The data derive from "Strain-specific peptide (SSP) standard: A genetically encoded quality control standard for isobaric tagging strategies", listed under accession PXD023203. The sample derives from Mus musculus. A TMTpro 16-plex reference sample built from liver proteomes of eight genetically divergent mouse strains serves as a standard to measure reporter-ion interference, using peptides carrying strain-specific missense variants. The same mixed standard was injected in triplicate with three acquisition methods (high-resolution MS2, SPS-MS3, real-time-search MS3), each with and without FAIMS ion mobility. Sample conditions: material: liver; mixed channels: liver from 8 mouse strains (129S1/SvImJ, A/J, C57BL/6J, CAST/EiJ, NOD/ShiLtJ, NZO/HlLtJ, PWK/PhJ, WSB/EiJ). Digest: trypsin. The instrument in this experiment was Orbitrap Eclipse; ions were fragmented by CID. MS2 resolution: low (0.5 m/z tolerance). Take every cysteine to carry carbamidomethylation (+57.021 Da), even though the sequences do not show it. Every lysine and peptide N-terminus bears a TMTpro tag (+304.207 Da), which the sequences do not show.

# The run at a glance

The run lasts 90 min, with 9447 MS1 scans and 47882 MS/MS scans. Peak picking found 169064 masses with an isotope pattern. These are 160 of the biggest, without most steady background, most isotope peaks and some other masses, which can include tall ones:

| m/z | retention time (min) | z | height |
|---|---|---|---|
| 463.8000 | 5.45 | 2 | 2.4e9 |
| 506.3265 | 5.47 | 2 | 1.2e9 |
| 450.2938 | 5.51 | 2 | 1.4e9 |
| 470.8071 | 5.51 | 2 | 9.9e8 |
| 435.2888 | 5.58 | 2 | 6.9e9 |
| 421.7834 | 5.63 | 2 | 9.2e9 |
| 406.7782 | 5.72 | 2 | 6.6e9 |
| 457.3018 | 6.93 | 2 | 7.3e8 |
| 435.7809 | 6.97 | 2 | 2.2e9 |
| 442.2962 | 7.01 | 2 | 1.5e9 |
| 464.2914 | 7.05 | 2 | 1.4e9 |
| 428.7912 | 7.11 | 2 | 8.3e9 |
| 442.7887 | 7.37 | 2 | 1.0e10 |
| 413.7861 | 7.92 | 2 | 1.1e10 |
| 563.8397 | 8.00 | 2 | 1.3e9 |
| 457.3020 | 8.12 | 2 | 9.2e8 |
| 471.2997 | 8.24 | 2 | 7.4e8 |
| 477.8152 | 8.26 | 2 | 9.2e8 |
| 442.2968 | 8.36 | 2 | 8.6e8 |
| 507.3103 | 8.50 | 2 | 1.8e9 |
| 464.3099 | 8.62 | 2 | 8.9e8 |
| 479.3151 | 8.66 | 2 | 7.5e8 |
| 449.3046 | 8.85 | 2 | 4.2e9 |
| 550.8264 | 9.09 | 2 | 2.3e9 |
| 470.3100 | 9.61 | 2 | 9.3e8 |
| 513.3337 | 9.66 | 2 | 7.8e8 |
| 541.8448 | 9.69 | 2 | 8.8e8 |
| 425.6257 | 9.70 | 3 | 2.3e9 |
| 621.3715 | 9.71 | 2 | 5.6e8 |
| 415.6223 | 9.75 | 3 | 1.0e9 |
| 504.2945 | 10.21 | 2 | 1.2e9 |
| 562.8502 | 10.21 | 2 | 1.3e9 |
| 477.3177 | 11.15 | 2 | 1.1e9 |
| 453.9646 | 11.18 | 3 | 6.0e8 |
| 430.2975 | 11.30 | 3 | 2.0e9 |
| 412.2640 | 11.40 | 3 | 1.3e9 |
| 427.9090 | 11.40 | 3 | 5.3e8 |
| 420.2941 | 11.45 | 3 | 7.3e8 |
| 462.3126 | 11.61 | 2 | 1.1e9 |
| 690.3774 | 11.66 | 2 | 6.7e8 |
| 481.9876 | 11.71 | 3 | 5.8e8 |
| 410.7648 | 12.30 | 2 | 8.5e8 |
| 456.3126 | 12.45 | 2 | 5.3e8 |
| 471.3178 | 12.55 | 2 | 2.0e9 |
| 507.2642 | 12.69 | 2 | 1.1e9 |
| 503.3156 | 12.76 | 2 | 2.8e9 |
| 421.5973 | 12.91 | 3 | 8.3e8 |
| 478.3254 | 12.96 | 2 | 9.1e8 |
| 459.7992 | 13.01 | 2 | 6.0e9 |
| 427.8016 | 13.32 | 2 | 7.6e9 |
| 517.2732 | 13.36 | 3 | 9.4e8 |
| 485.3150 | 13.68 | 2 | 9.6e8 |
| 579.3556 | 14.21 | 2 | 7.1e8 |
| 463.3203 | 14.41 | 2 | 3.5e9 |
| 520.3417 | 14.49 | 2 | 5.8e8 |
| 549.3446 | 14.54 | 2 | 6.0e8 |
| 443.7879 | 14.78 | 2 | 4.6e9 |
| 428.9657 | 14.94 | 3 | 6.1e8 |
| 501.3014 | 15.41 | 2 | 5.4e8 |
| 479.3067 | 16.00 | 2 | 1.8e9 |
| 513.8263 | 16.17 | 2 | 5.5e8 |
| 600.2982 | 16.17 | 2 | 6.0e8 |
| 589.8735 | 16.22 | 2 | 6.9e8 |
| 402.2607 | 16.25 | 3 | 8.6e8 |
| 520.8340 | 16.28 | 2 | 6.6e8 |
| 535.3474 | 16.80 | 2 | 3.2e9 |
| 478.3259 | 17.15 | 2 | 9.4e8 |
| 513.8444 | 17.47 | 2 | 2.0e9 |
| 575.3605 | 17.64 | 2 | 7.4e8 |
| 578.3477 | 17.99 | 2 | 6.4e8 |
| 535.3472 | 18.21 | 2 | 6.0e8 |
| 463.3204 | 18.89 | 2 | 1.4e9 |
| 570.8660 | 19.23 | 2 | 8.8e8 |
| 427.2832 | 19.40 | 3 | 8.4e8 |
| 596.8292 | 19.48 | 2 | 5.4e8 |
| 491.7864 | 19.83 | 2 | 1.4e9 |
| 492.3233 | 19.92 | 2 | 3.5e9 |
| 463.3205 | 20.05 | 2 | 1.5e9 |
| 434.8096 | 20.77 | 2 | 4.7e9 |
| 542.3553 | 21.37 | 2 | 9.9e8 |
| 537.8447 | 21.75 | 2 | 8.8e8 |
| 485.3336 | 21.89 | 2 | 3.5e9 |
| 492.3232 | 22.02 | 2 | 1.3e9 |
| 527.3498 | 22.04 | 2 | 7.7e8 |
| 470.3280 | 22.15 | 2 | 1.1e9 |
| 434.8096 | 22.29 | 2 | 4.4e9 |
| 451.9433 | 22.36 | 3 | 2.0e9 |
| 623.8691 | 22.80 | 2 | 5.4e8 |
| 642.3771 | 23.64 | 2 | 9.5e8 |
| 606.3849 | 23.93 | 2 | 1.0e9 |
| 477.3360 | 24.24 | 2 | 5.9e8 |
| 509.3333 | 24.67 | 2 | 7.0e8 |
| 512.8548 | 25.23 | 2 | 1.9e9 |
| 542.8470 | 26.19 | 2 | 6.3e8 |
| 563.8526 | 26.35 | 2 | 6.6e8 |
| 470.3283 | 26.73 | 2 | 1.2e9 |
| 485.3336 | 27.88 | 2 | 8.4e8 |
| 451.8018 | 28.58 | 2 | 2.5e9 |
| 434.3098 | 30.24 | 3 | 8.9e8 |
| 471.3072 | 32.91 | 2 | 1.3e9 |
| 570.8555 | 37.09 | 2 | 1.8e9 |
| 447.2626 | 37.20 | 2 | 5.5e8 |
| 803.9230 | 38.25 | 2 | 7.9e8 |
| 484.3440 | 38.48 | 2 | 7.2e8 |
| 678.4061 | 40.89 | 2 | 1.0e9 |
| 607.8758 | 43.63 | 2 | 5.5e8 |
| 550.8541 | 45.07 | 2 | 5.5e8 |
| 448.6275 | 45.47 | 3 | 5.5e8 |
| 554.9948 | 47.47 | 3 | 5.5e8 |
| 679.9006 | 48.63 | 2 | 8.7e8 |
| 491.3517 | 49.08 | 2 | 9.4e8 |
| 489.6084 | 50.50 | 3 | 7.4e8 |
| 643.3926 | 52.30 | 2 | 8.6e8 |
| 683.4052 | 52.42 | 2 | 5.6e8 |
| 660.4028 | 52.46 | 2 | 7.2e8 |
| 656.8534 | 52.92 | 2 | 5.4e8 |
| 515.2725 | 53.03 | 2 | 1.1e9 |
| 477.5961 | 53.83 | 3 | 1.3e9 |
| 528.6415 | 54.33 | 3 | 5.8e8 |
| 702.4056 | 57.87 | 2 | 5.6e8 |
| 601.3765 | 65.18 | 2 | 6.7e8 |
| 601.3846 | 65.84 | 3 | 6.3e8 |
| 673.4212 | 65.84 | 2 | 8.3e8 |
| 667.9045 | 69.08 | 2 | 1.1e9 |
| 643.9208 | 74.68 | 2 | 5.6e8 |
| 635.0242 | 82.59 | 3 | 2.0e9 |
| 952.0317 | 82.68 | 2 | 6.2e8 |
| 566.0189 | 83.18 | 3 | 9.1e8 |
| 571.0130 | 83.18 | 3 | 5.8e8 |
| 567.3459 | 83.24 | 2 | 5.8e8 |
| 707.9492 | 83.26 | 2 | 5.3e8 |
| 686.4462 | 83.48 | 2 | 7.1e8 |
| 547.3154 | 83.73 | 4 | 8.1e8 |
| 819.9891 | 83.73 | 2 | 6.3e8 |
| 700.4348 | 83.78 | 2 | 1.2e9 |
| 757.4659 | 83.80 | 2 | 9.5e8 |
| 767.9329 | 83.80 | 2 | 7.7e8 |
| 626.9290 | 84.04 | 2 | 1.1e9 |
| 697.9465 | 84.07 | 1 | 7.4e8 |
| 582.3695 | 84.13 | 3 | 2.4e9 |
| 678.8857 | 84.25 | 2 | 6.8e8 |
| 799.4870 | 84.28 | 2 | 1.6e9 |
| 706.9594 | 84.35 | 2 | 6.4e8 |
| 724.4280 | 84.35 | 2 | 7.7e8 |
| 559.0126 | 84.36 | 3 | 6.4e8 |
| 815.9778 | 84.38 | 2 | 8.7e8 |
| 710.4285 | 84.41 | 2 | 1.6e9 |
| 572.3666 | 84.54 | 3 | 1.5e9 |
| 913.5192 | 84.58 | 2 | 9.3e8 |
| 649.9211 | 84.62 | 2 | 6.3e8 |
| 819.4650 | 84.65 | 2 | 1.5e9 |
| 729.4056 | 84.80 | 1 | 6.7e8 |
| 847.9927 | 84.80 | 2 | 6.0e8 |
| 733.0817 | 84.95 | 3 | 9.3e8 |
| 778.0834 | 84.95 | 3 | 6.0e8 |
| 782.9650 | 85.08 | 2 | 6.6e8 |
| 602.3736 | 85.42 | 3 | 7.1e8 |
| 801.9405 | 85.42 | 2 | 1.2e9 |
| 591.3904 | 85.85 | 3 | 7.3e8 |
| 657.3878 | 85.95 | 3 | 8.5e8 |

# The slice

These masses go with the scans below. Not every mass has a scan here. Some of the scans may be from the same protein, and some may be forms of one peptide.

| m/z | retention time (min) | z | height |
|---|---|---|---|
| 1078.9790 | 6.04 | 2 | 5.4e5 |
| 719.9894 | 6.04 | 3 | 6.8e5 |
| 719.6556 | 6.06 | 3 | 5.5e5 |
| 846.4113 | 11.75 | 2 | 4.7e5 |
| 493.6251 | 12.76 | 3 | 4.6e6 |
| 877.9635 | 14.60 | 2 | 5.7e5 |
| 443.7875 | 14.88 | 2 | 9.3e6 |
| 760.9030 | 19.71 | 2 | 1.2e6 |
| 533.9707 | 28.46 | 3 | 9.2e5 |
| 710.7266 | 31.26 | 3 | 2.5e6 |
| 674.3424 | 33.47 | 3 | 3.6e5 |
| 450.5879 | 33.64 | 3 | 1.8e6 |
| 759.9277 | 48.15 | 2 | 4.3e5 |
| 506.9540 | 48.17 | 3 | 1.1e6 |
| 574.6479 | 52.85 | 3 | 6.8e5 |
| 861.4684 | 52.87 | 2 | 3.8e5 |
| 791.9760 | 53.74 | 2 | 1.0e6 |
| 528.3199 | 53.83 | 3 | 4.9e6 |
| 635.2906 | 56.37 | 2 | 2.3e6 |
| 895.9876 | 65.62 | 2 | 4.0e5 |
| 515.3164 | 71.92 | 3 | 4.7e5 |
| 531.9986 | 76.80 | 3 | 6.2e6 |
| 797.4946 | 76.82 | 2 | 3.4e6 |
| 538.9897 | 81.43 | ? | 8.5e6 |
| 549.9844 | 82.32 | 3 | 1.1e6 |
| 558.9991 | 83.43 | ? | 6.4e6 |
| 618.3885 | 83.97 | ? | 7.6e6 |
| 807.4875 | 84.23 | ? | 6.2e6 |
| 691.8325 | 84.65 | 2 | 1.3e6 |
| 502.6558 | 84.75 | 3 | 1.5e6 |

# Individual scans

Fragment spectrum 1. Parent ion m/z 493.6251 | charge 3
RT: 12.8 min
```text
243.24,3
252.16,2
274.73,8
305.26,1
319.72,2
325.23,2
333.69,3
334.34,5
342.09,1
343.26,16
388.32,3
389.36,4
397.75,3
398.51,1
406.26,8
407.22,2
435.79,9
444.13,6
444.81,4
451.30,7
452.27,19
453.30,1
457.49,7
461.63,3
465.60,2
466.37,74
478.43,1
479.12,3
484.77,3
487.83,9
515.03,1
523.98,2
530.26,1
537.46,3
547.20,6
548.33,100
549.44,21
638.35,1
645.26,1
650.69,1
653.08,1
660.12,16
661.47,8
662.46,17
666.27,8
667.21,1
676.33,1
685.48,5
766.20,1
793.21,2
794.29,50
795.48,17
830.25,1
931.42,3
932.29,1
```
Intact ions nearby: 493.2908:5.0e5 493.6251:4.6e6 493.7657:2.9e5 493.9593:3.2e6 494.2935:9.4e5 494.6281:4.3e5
Fragment ions:
  274.73 y2²⁺
  343.26 y3²⁺
  397.75 b4²⁺
  406.26 b1
  407.22 b1+i
  451.30 y1
  466.37 b5²⁺
  487.83 precursor-H2O³⁺
  537.46 y6²⁺
  548.33 y2
  549.44 y2+i
  666.27 b3
  667.21 b3+i
  685.48 y3
  794.29 b4
  795.48 b4+i
  931.42 b5
  932.29 b5+i
Top candidate: TPYQHPK
Confidence in the match: 0.99
Alternatives: none in contention

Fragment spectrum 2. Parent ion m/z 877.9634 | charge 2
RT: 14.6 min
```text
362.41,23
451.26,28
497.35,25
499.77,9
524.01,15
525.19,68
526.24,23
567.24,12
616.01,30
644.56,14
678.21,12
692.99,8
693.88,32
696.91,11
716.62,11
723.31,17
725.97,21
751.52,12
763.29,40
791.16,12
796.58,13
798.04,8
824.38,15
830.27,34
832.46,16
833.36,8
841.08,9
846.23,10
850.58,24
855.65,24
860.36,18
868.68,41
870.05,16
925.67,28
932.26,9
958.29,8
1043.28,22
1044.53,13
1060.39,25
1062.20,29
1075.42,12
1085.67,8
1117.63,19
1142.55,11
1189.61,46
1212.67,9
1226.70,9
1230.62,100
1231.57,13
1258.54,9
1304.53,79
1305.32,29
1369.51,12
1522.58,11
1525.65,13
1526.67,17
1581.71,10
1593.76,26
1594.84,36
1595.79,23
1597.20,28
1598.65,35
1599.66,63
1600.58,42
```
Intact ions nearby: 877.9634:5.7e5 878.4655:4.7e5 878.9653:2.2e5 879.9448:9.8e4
Fragment ions:
  362.41 b1
  451.26 y1
  497.35 a2
  525.19 b2
  526.24 b2+i
  567.24 y7²⁺
  616.01 y8²⁺
  678.21 y3-NH3
  824.38 y4
  830.27 b5
  868.68 precursor-H2O²⁺
  925.67 y5
  1044.53 y6-H2O
  1060.39 b7
  1189.61 b8
  1230.62 y8
  1231.57 y8+i
  1304.53 b9
Top candidate: GYPAHTEEDK
Confidence in the match: 0.99
Alternatives: none in contention

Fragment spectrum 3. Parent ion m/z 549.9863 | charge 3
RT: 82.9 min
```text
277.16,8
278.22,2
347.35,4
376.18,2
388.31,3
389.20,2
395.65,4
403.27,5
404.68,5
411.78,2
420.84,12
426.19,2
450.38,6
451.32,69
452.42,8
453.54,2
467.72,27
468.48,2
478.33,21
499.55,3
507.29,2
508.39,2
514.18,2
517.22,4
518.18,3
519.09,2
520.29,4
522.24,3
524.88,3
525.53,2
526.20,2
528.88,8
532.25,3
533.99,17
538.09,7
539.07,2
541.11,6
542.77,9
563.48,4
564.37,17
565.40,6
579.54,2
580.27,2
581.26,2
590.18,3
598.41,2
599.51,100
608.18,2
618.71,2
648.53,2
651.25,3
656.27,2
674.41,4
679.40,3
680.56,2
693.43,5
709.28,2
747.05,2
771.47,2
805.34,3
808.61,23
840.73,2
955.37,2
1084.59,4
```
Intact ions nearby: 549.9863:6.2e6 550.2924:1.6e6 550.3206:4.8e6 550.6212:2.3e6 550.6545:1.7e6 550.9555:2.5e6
Fragment ions:
  404.68 b5²⁺
  420.84 y4²⁺
  451.32 y1
  452.42 y1+i
  478.33 b6²⁺
  533.99 b7-H2O²⁺
  542.77 b7²⁺
  564.37 y2
  565.40 y2+i
  599.51 b8²⁺
  693.43 y3
  709.28 b4
  808.61 b5
  1084.59 b7
Top candidate: ESSTVFELK
Confidence in the match: 0.99
Alternatives: none in contention

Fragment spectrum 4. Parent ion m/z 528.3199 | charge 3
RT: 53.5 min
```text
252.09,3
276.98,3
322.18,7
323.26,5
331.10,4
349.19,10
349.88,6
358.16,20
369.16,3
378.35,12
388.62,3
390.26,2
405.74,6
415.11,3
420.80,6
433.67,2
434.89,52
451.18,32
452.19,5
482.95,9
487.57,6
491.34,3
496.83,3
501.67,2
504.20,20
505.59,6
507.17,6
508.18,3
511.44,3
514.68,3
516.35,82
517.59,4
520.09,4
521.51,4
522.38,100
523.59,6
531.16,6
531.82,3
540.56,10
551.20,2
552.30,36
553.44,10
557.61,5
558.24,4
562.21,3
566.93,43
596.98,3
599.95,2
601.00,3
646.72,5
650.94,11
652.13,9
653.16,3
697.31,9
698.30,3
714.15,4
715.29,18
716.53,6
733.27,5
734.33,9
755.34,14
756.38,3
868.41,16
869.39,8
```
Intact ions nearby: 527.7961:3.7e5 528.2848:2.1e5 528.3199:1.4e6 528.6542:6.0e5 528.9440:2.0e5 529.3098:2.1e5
Fragment ions:
  358.16 y3²⁺
  378.35 b5²⁺
  434.89 b6²⁺
  451.18 y1
  452.19 y1+i
  504.20 b2
  516.35 b7²⁺
  522.38 precursor-H2O³⁺
  540.56 y7²⁺
  552.30 y2
  553.44 y2+i
  566.93 b8²⁺
  697.31 y3-H2O
  715.29 y3
  755.34 b5
  756.38 b5+i
  868.41 b6
  869.39 b6+i
Top candidate: QAPPGLYTK
Confidence in the match: 0.99
Alternatives: none in contention

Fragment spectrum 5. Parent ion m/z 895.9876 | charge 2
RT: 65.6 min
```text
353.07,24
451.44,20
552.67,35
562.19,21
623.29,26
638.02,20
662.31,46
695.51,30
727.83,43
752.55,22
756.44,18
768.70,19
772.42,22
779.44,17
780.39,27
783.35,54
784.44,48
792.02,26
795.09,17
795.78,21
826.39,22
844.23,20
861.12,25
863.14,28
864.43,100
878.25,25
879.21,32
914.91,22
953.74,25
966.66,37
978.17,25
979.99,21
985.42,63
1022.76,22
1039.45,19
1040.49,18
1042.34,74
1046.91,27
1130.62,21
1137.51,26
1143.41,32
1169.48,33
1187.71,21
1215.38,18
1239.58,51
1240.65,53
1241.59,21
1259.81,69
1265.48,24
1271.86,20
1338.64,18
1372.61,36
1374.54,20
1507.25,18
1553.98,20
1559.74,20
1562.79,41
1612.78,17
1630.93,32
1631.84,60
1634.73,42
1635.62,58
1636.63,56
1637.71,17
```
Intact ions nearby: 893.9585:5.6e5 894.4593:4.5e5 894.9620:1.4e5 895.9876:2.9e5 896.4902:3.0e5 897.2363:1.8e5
Fragment ions:
  451.44 y1
  552.67 y2
  623.29 y3
  662.31 b3
  752.55 y4
  966.66 y6
  1039.45 b6
  1239.58 b8
Top candidate: DIEYVDEATK
Confidence in the match: 0.90
Alternatives: none in contention

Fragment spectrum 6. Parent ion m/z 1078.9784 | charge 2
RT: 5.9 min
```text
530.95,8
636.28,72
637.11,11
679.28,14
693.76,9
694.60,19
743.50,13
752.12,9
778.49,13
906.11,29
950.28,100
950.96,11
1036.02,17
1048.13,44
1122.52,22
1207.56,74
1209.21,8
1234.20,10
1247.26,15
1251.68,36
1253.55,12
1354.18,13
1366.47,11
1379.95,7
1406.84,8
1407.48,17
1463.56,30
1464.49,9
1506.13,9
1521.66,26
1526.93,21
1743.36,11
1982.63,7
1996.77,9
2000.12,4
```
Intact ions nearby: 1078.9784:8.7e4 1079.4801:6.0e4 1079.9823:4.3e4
Fragment ions:
  636.28 y6
  637.11 y6+i
  694.60 b5
  950.28 y9
  1122.52 y11
  1207.56 b10
  1251.68 y12
  1366.47 y13
  1406.84 b12
  1463.56 y14
  1464.49 y14+i
  1521.66 b13
  1982.63 b18
Top candidate: GSGTSPDEGDAQDSSESAR
Confidence in the match: 0.90
Alternatives: none in contention

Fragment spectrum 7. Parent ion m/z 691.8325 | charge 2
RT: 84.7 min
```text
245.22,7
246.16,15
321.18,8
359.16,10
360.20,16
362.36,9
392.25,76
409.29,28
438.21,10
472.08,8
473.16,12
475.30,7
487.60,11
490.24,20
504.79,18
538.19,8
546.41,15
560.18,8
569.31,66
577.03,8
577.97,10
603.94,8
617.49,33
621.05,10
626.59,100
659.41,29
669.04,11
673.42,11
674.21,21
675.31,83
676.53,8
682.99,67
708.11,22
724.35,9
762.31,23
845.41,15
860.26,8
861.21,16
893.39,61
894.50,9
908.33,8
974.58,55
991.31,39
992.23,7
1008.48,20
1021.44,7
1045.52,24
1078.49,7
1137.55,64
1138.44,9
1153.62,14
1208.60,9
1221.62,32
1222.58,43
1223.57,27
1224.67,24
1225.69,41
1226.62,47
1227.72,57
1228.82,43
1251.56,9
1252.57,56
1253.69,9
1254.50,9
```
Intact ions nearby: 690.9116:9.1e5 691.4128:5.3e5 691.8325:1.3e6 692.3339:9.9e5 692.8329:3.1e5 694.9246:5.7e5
Fragment ions:
  246.16 y2
  392.25 b1
  472.08 y4-H2O
  473.16 y4-NH3
  490.24 y4
  621.05 y5
  675.31 b3
  682.99 precursor-H2O²⁺
  708.11 y6
  762.31 b4
  893.39 b5
  991.31 y8
  992.23 y8+i
  1008.48 b6
  1137.55 b7
  1138.44 b7+i
  1251.56 b8
Top candidate: SPWSMDENL
Confidence in the match: 0.99
Alternatives: none in contention

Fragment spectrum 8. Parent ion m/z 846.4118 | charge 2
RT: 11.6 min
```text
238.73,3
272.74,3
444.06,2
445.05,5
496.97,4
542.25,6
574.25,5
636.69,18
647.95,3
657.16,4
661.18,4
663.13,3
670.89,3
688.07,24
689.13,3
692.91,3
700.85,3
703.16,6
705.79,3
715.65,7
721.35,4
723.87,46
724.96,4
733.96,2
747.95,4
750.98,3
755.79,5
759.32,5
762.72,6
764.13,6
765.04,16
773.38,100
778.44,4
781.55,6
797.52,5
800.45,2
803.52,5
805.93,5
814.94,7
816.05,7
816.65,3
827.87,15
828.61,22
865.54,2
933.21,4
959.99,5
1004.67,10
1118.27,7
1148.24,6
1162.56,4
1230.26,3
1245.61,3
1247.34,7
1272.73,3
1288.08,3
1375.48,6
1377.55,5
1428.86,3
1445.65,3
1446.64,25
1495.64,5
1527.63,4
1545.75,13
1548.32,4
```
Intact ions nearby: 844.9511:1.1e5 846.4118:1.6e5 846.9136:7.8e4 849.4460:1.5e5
Fragment ions:
  445.05 y4
  574.25 y5
  688.07 y6
  689.13 y6+i
  759.32 y7
  933.21 b7
  1004.67 b8
  1118.27 b9
  1230.26 b10-NH3
  1247.34 b10
  1375.48 b11
  1446.64 b12
  1527.63 b13-H2O
  1545.75 b13
Top candidate: PQDSGGSANEQAVQ
Confidence in the match: 0.99
Alternatives: none in contention

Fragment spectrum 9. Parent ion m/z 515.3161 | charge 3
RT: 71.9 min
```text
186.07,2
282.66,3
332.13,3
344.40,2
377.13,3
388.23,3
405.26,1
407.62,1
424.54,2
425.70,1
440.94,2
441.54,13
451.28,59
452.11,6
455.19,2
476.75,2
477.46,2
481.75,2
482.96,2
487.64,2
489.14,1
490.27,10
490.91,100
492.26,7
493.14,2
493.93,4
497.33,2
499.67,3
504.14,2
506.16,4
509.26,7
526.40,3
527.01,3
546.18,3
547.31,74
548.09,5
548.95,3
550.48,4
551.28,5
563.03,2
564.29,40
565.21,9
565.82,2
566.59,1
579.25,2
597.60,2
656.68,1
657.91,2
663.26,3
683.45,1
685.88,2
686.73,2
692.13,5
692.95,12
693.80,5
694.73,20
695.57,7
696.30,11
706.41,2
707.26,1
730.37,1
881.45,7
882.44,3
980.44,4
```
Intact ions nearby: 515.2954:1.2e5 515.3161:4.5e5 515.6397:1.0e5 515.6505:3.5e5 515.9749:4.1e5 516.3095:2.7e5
Fragment ions:
  282.66 y2²⁺
  332.13 y3²⁺
  377.13 b4²⁺
  441.54 b5²⁺
  451.28 y1
  452.11 y1+i
  481.75 b6-H2O²⁺
  490.91 b6²⁺
  547.31 b7²⁺
  564.29 y2
  565.21 y2+i
  696.30 b3
  881.45 b5
  882.44 b5+i
  980.44 b6
Top candidate: EYVGQVLK
Confidence in the match: 0.60
Alternatives: YDLGQVIK (0.30)
The fragments do not clearly separate these candidates.

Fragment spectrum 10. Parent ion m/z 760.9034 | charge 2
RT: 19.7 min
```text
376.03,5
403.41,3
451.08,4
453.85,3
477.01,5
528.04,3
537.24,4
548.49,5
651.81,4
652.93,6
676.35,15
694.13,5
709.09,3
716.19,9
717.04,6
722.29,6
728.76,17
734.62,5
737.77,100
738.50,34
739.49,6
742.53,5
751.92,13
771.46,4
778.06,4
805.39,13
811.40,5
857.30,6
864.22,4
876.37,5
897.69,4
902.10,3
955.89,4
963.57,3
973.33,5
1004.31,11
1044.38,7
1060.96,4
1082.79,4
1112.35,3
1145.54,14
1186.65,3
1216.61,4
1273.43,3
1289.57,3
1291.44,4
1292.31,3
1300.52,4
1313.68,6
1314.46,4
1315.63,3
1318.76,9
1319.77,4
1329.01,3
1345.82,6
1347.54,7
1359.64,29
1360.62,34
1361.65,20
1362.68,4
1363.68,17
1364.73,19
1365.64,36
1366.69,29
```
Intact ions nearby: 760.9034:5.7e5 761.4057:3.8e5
Fragment ions:
  676.35 b4
  716.19 y7
  751.92 precursor-H2O²⁺
  805.39 b5
  876.37 b6
  973.33 y9
  1004.31 b7
  1044.38 y10
  1145.54 y11
  1289.57 b10
  1318.76 a11
Top candidate: ATAQEAQS(fo)LGGR
Confidence in the match: 0.30
Alternatives: none in contention

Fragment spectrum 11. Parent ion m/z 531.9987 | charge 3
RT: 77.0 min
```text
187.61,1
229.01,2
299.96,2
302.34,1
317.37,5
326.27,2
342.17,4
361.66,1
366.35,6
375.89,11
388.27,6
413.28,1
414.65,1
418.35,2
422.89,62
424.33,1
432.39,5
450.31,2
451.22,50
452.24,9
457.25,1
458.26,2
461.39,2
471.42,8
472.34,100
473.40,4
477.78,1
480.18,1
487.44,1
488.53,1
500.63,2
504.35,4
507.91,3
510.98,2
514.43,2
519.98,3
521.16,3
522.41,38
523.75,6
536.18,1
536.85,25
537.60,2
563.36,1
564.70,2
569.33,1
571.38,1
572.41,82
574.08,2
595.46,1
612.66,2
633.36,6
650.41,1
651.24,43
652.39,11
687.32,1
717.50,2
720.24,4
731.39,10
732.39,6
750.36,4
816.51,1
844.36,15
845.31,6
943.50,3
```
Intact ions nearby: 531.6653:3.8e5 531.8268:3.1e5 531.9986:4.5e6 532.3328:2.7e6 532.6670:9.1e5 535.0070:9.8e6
Fragment ions:
  326.27 y3²⁺
  366.35 b4²⁺
  375.89 y4²⁺
  422.89 b5²⁺
  432.39 y5²⁺
  451.22 y1
  452.24 y1+i
  472.34 b6²⁺
  522.41 y2
  536.85 b7²⁺
  572.41 b8²⁺
  633.36 y3-H2O
  651.24 y3
  652.39 y3+i
  731.39 b4
  750.36 y4
  844.36 b5
  845.31 b5+i
  943.50 b6
Top candidate: INAQLVEAK
Confidence in the match: 0.99
Alternatives: none in contention

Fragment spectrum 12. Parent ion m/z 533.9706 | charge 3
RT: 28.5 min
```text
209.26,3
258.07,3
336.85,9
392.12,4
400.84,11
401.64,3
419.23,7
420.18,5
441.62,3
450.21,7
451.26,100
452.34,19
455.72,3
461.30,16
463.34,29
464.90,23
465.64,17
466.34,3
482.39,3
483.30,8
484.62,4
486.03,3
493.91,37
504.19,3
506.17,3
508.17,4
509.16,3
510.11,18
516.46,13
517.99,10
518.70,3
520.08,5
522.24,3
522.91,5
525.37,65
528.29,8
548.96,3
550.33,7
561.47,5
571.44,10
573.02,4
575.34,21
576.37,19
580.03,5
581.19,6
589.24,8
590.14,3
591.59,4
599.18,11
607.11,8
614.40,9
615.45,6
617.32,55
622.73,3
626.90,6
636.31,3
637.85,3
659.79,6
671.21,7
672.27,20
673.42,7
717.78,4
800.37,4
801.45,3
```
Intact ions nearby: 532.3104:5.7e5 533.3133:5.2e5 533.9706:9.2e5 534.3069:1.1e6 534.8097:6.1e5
Fragment ions:
  336.85 b4²⁺
  400.84 y4²⁺ or b5²⁺
  419.23 b1
  451.26 y1
  452.34 y1+i
  464.90 y5²⁺
  465.64 b6²⁺
  493.91 b7²⁺
  516.46 b2
  528.29 precursor-H2O³⁺
  575.34 b8²⁺
  614.40 y2
  671.21 y3
  672.27 b4
  673.42 b4+i
Top candidate: NPGVQEGYK
Confidence in the match: 0.99
Alternatives: none in contention

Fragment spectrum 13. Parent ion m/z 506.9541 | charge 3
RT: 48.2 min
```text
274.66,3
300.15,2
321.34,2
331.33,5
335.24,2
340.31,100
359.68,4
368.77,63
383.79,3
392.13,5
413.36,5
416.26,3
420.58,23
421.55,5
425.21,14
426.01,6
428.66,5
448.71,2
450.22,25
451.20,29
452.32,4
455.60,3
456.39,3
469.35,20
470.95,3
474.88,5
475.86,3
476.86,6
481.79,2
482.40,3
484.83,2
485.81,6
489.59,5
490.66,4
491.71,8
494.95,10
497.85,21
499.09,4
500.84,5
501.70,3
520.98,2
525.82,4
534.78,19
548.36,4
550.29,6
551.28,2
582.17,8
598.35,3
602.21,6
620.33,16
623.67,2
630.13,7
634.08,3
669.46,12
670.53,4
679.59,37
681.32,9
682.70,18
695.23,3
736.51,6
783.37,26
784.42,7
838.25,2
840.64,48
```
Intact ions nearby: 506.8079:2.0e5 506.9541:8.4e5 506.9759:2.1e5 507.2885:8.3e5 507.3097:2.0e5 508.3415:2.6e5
Fragment ions:
  340.31 y3²⁺
  368.77 y4²⁺
  420.58 b5²⁺
  450.22 y5²⁺
  451.20 y1
  452.32 y1+i
  469.35 b6²⁺
  534.78 b7²⁺
  620.33 b3
  679.59 y3
  736.51 y4
  783.37 b4
  784.42 b4+i
  840.64 b5
Top candidate: SEVYGPMK
Confidence in the match: 0.99
Alternatives: none in contention

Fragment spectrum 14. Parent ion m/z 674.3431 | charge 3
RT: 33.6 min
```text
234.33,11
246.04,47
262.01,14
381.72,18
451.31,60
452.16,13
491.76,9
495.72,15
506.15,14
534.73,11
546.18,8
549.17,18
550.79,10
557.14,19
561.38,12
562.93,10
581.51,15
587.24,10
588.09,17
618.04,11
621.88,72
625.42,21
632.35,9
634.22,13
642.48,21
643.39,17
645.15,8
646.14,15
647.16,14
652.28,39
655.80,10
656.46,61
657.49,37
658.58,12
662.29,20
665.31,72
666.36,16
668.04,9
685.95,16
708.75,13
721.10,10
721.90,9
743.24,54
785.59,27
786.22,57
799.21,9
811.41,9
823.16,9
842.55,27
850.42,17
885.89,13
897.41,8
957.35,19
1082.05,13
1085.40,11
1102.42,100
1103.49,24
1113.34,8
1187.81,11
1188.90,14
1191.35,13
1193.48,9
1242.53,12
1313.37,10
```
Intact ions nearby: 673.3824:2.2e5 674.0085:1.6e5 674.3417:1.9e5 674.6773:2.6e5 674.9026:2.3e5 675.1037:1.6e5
Fragment ions:
  451.31 y1
  452.16 y1+i
  491.76 b5²⁺
  557.14 b6²⁺
  621.88 b7²⁺
  662.29 a3
  786.22 b10²⁺
  1113.34 b6
  1242.53 b7
Top candidate: EQQEYMEAQEK
Confidence in the match: 0.98
Alternatives: none in contention

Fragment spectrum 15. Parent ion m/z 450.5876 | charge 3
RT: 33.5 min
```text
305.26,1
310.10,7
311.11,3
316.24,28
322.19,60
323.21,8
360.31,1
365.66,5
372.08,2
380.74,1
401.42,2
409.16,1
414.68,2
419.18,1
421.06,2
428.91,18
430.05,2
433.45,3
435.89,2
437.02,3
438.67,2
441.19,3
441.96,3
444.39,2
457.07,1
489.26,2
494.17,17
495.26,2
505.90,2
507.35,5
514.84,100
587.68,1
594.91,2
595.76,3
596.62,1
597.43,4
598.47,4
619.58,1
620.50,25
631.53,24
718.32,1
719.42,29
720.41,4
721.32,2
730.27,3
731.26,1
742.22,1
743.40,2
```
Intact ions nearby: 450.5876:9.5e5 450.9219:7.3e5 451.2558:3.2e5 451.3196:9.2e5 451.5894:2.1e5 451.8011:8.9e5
Fragment ions:
  316.24 y5²⁺
  322.19 y2
  365.66 y6²⁺
  428.91 b5²⁺
  494.17 y4
  495.26 y4+i
  507.35 b2
  514.84 b7²⁺
  620.50 b3
  631.53 y5
  719.42 b4
  720.41 b4+i
  730.27 y6
  731.26 y6+i
Top candidate: TTLVHGDFR
Confidence in the match: 0.99
Alternatives: none in contention

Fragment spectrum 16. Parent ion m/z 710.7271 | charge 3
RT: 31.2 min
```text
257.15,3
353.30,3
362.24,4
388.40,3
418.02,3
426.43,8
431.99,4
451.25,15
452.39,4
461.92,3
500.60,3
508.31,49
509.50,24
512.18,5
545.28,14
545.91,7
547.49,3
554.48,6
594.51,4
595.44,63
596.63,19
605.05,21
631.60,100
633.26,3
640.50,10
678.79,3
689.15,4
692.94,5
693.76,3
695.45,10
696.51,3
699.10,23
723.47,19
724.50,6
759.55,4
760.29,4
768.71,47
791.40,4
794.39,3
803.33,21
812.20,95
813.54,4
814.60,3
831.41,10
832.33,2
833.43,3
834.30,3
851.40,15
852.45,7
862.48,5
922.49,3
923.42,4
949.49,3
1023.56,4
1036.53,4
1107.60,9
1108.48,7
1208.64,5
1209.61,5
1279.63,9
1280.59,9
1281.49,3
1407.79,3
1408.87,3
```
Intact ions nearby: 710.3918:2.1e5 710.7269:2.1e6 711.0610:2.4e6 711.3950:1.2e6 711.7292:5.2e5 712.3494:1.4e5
Fragment ions:
  362.24 y4²⁺
  426.43 y5²⁺
  451.25 y1
  452.39 y1+i
  461.92 y6²⁺
  508.31 y2
  545.28 b9-H2O²⁺
  554.48 b9²⁺
  595.44 y3
  596.63 y3+i
  605.05 b10²⁺
  631.60 b11-H2O²⁺
  640.50 b11²⁺
  695.45 b12-H2O²⁺
  723.47 y4
  724.50 y4+i
  768.71 b13²⁺
  791.40 b5
  803.33 b14-H2O²⁺ or b14-NH3²⁺
  812.20 b14²⁺
  813.54 y14²⁺
  831.41 b15-H2O²⁺
  833.43 y5-H2O
  851.40 y5
  852.45 y5+i
  862.48 b6
  922.49 y6
  949.49 b7
  1023.56 y7
  1036.53 b8
  1107.60 b9
  1108.48 b9+i
  1208.64 b10
  1279.63 b11
  1280.59 b11+i
  1407.79 b12
Top candidate: SLTGQASSATAQQSGK
Confidence in the match: 0.99
Alternatives: none in contention

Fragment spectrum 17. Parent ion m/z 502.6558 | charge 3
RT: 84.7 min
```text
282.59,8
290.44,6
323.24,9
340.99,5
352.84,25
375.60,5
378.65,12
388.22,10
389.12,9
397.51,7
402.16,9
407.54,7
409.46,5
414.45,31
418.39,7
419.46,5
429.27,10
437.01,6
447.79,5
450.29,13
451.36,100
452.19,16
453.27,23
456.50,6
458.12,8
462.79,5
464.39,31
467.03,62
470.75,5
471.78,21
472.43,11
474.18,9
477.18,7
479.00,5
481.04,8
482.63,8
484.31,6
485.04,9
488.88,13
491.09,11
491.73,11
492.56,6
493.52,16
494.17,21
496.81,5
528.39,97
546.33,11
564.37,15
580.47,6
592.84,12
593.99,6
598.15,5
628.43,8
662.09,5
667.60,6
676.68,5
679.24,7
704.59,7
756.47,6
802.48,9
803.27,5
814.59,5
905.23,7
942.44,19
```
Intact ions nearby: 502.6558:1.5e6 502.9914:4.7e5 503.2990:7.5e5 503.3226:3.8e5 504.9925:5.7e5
Fragment ions:
  378.65 b5²⁺
  414.45 b6²⁺
  418.39 b1
  451.36 y1
  452.19 y1+i
  471.78 b7²⁺ or y6-H2O²⁺
  528.39 b8²⁺
  546.33 b3
  564.37 y2
  756.47 b5
  942.44 b7
Top candidate: LGAPLADIK
Confidence in the match: 0.80
Alternatives: none in contention

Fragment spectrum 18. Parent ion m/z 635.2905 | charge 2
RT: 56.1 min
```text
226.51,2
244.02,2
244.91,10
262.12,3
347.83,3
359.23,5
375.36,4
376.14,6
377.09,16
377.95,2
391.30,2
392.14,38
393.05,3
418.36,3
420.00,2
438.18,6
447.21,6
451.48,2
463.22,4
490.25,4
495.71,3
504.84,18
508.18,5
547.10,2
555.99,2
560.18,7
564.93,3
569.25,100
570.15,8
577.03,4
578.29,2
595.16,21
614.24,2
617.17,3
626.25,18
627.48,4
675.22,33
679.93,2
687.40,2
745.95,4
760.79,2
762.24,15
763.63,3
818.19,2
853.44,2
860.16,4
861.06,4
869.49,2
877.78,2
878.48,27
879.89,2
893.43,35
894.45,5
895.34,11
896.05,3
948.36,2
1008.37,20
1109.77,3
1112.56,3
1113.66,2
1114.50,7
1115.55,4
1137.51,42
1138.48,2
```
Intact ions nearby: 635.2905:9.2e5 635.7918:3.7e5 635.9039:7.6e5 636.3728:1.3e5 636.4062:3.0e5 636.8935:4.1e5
Relative to scan 7, the neutral mass is about 113.08 Da lighter. Shared peaks include that scan's b1, b3, b4, b5, b6 and b7. Shifted by that mass: scan 7's y4 to 377.09 (y3 here), y5 to 508.18 (y4 here), y6 to 595.16 (y5 here), y8 to 878.48 (y7 here).
Fragment ions:
  244.02 y2-H2O
  244.91 y2-NH3
  262.12 y2
  359.23 y3-H2O
  377.09 y3
  377.95 y3+i
  392.14 b1
  393.05 b1+i
  490.25 y4-H2O
  508.18 y4
  577.03 y5-H2O
  595.16 y5
  626.25 precursor-H2O²⁺
  675.22 b3
  762.24 b4
  860.16 y7-H2O
  878.48 y7
  893.43 b5
  894.45 b5+i
  1008.37 b6
  1137.51 b7
  1138.48 b7+i
Top candidate: SPWSMDEN
Confidence in the match: 0.99
Alternatives: none in contention

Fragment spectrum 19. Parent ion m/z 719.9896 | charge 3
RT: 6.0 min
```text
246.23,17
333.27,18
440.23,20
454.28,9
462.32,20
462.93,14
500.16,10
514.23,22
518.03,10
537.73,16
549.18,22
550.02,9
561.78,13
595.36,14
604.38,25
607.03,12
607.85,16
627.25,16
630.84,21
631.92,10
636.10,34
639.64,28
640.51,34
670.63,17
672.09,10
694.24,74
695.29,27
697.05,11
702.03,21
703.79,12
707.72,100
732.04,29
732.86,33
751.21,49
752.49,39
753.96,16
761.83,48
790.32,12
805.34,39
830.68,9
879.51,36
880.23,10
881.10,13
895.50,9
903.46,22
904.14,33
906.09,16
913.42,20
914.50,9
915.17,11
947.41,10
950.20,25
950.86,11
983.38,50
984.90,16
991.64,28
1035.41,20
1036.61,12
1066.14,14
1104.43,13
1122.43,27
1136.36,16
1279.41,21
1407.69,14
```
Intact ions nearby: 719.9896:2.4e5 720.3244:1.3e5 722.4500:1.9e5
Fragment ions:
  246.23 y2
  333.27 y3
  440.23 y8²⁺
  462.32 y4
  537.73 b9-H2O²⁺
  549.18 y5
  550.02 y5+i
  561.78 y11²⁺
  595.36 b10-H2O²⁺
  604.38 b10²⁺
  630.84 b11-H2O²⁺
  636.10 y6
  639.64 b11²⁺
  694.24 b5
  695.29 b5+i
  703.79 b12²⁺
  751.21 y7
  752.49 b13-H2O²⁺
  761.83 b13²⁺
  805.34 b14²⁺
  879.51 y8
  904.14 b16-H2O²⁺
  947.41 b17-H2O²⁺
  950.20 y9
  1035.41 b8
  1122.43 y11
Top candidate: GSGTSPDEGDAQDSSESAR picked at isotope +1
Confidence in the match: 0.99
Alternatives: none in contention

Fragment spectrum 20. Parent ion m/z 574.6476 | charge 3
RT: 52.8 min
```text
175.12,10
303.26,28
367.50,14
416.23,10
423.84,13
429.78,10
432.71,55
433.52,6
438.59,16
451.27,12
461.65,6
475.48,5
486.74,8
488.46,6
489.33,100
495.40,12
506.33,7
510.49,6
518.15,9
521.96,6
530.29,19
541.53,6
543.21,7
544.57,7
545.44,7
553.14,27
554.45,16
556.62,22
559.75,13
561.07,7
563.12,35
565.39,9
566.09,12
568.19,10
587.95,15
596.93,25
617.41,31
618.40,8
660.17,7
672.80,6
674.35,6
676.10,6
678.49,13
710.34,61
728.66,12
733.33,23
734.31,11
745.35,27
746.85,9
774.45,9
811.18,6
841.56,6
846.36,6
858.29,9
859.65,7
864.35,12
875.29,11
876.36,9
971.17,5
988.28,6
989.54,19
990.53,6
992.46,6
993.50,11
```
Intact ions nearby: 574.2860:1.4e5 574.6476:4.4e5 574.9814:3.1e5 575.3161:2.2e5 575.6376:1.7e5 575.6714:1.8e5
Fragment ions:
  175.12 y1
  303.26 y2
  416.23 y3
  429.78 y7²⁺
  432.71 b5²⁺
  489.33 b6²⁺
  495.40 y8²⁺
  506.33 b2
  530.29 y4
  559.75 y9²⁺
  587.95 b8-H2O²⁺
  596.93 b8²⁺
  617.41 y5
  618.40 y5+i
  710.34 b10²⁺
  733.33 b4
  734.31 b4+i
  745.35 y6
  774.45 b11²⁺
  846.36 b5-H2O
  858.29 y7
  864.35 b5
  989.54 y8
  990.53 y8+i
Top candidate: SNVQMLQSNLQR
Confidence in the match: 0.99
Alternatives: none in contention

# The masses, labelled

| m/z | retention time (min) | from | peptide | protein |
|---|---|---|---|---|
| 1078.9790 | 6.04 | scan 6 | GSGTSPDEGDAQDSSESAR | Eppk1 |
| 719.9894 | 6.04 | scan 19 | GSGTSPDEGDAQDSSESAR picked at isotope +1 | Eppk1 |
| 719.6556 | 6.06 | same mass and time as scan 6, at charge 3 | GSGTSPDEGDAQDSSESAR | Eppk1 |
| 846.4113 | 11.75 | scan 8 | PQDSGGSANEQAVQ | Elob |
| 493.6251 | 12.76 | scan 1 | TPYQHPK | Ifi47 |
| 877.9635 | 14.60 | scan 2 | GYPAHTEEDK | Rmdn1 |
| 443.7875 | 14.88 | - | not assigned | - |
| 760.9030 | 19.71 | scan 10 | ATAQEAQS(fo)LGGR (only a guess) | Dhrs1, if the peptide is right |
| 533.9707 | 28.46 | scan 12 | NPGVQEGYK | Paics |
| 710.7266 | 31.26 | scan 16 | SLTGQASSATAQQSGK | Acad10 |
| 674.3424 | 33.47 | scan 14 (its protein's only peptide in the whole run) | EQQEYMEAQEK | Gbp6 (rests on one peptide) |
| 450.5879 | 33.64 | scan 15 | TTLVHGDFR | Acad10 |
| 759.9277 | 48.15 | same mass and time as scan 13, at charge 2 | SEVYGPMK | Anpep |
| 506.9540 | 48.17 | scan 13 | SEVYGPMK | Anpep |
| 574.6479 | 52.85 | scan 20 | SNVQMLQSNLQR | Clec4f |
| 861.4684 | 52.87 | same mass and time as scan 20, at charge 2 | SNVQMLQSNLQR | Clec4f |
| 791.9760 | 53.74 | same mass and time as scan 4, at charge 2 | QAPPGLYTK | Ass1 |
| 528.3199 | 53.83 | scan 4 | QAPPGLYTK | Ass1 |
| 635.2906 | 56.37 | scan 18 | SPWSMDEN | Ass1 |
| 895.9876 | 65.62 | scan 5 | DIEYVDEATK | Eppk1 |
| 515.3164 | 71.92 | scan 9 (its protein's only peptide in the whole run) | EYVGQVLK (uncertain) | Irf3, if the peptide is right (rests on one peptide) |
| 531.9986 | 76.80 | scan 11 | INAQLVEAK | Atp11c |
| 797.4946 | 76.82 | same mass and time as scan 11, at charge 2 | INAQLVEAK | Atp11c |
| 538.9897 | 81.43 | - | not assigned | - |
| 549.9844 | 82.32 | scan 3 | ESSTVFELK | Elob |
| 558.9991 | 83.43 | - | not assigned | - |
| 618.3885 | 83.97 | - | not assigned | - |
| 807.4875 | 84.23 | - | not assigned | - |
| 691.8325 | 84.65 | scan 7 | SPWSMDENL | Ass1 |
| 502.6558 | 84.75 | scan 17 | LGAPLADIK (uncertain) | Ifi47, if the peptide is right |

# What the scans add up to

- Scans 3 and 8: 2 peptides of Elongin-B (Elob, P62869). These scans cover residues 20-28 and 105-118 of its 118 residues.
- Scans 4, 7 and 18: 3 peptides of Argininosuccinate synthase (Ass1, P16460). These scans cover residues 177-185 and 201-209 of its 412 residues.
- Scans 5, 6 and 19: 2 peptides of Epiplakin (Eppk1, Q8R0W0). These scans cover residues 2099-2108 and 2602-2620 of its 6548 residues.
- Scans 15 and 16: 2 peptides of Acyl-CoA dehydrogenase family member 10 (Acad10, Q8K370). These scans cover residues 457-465 and 569-584 of its 1069 residues.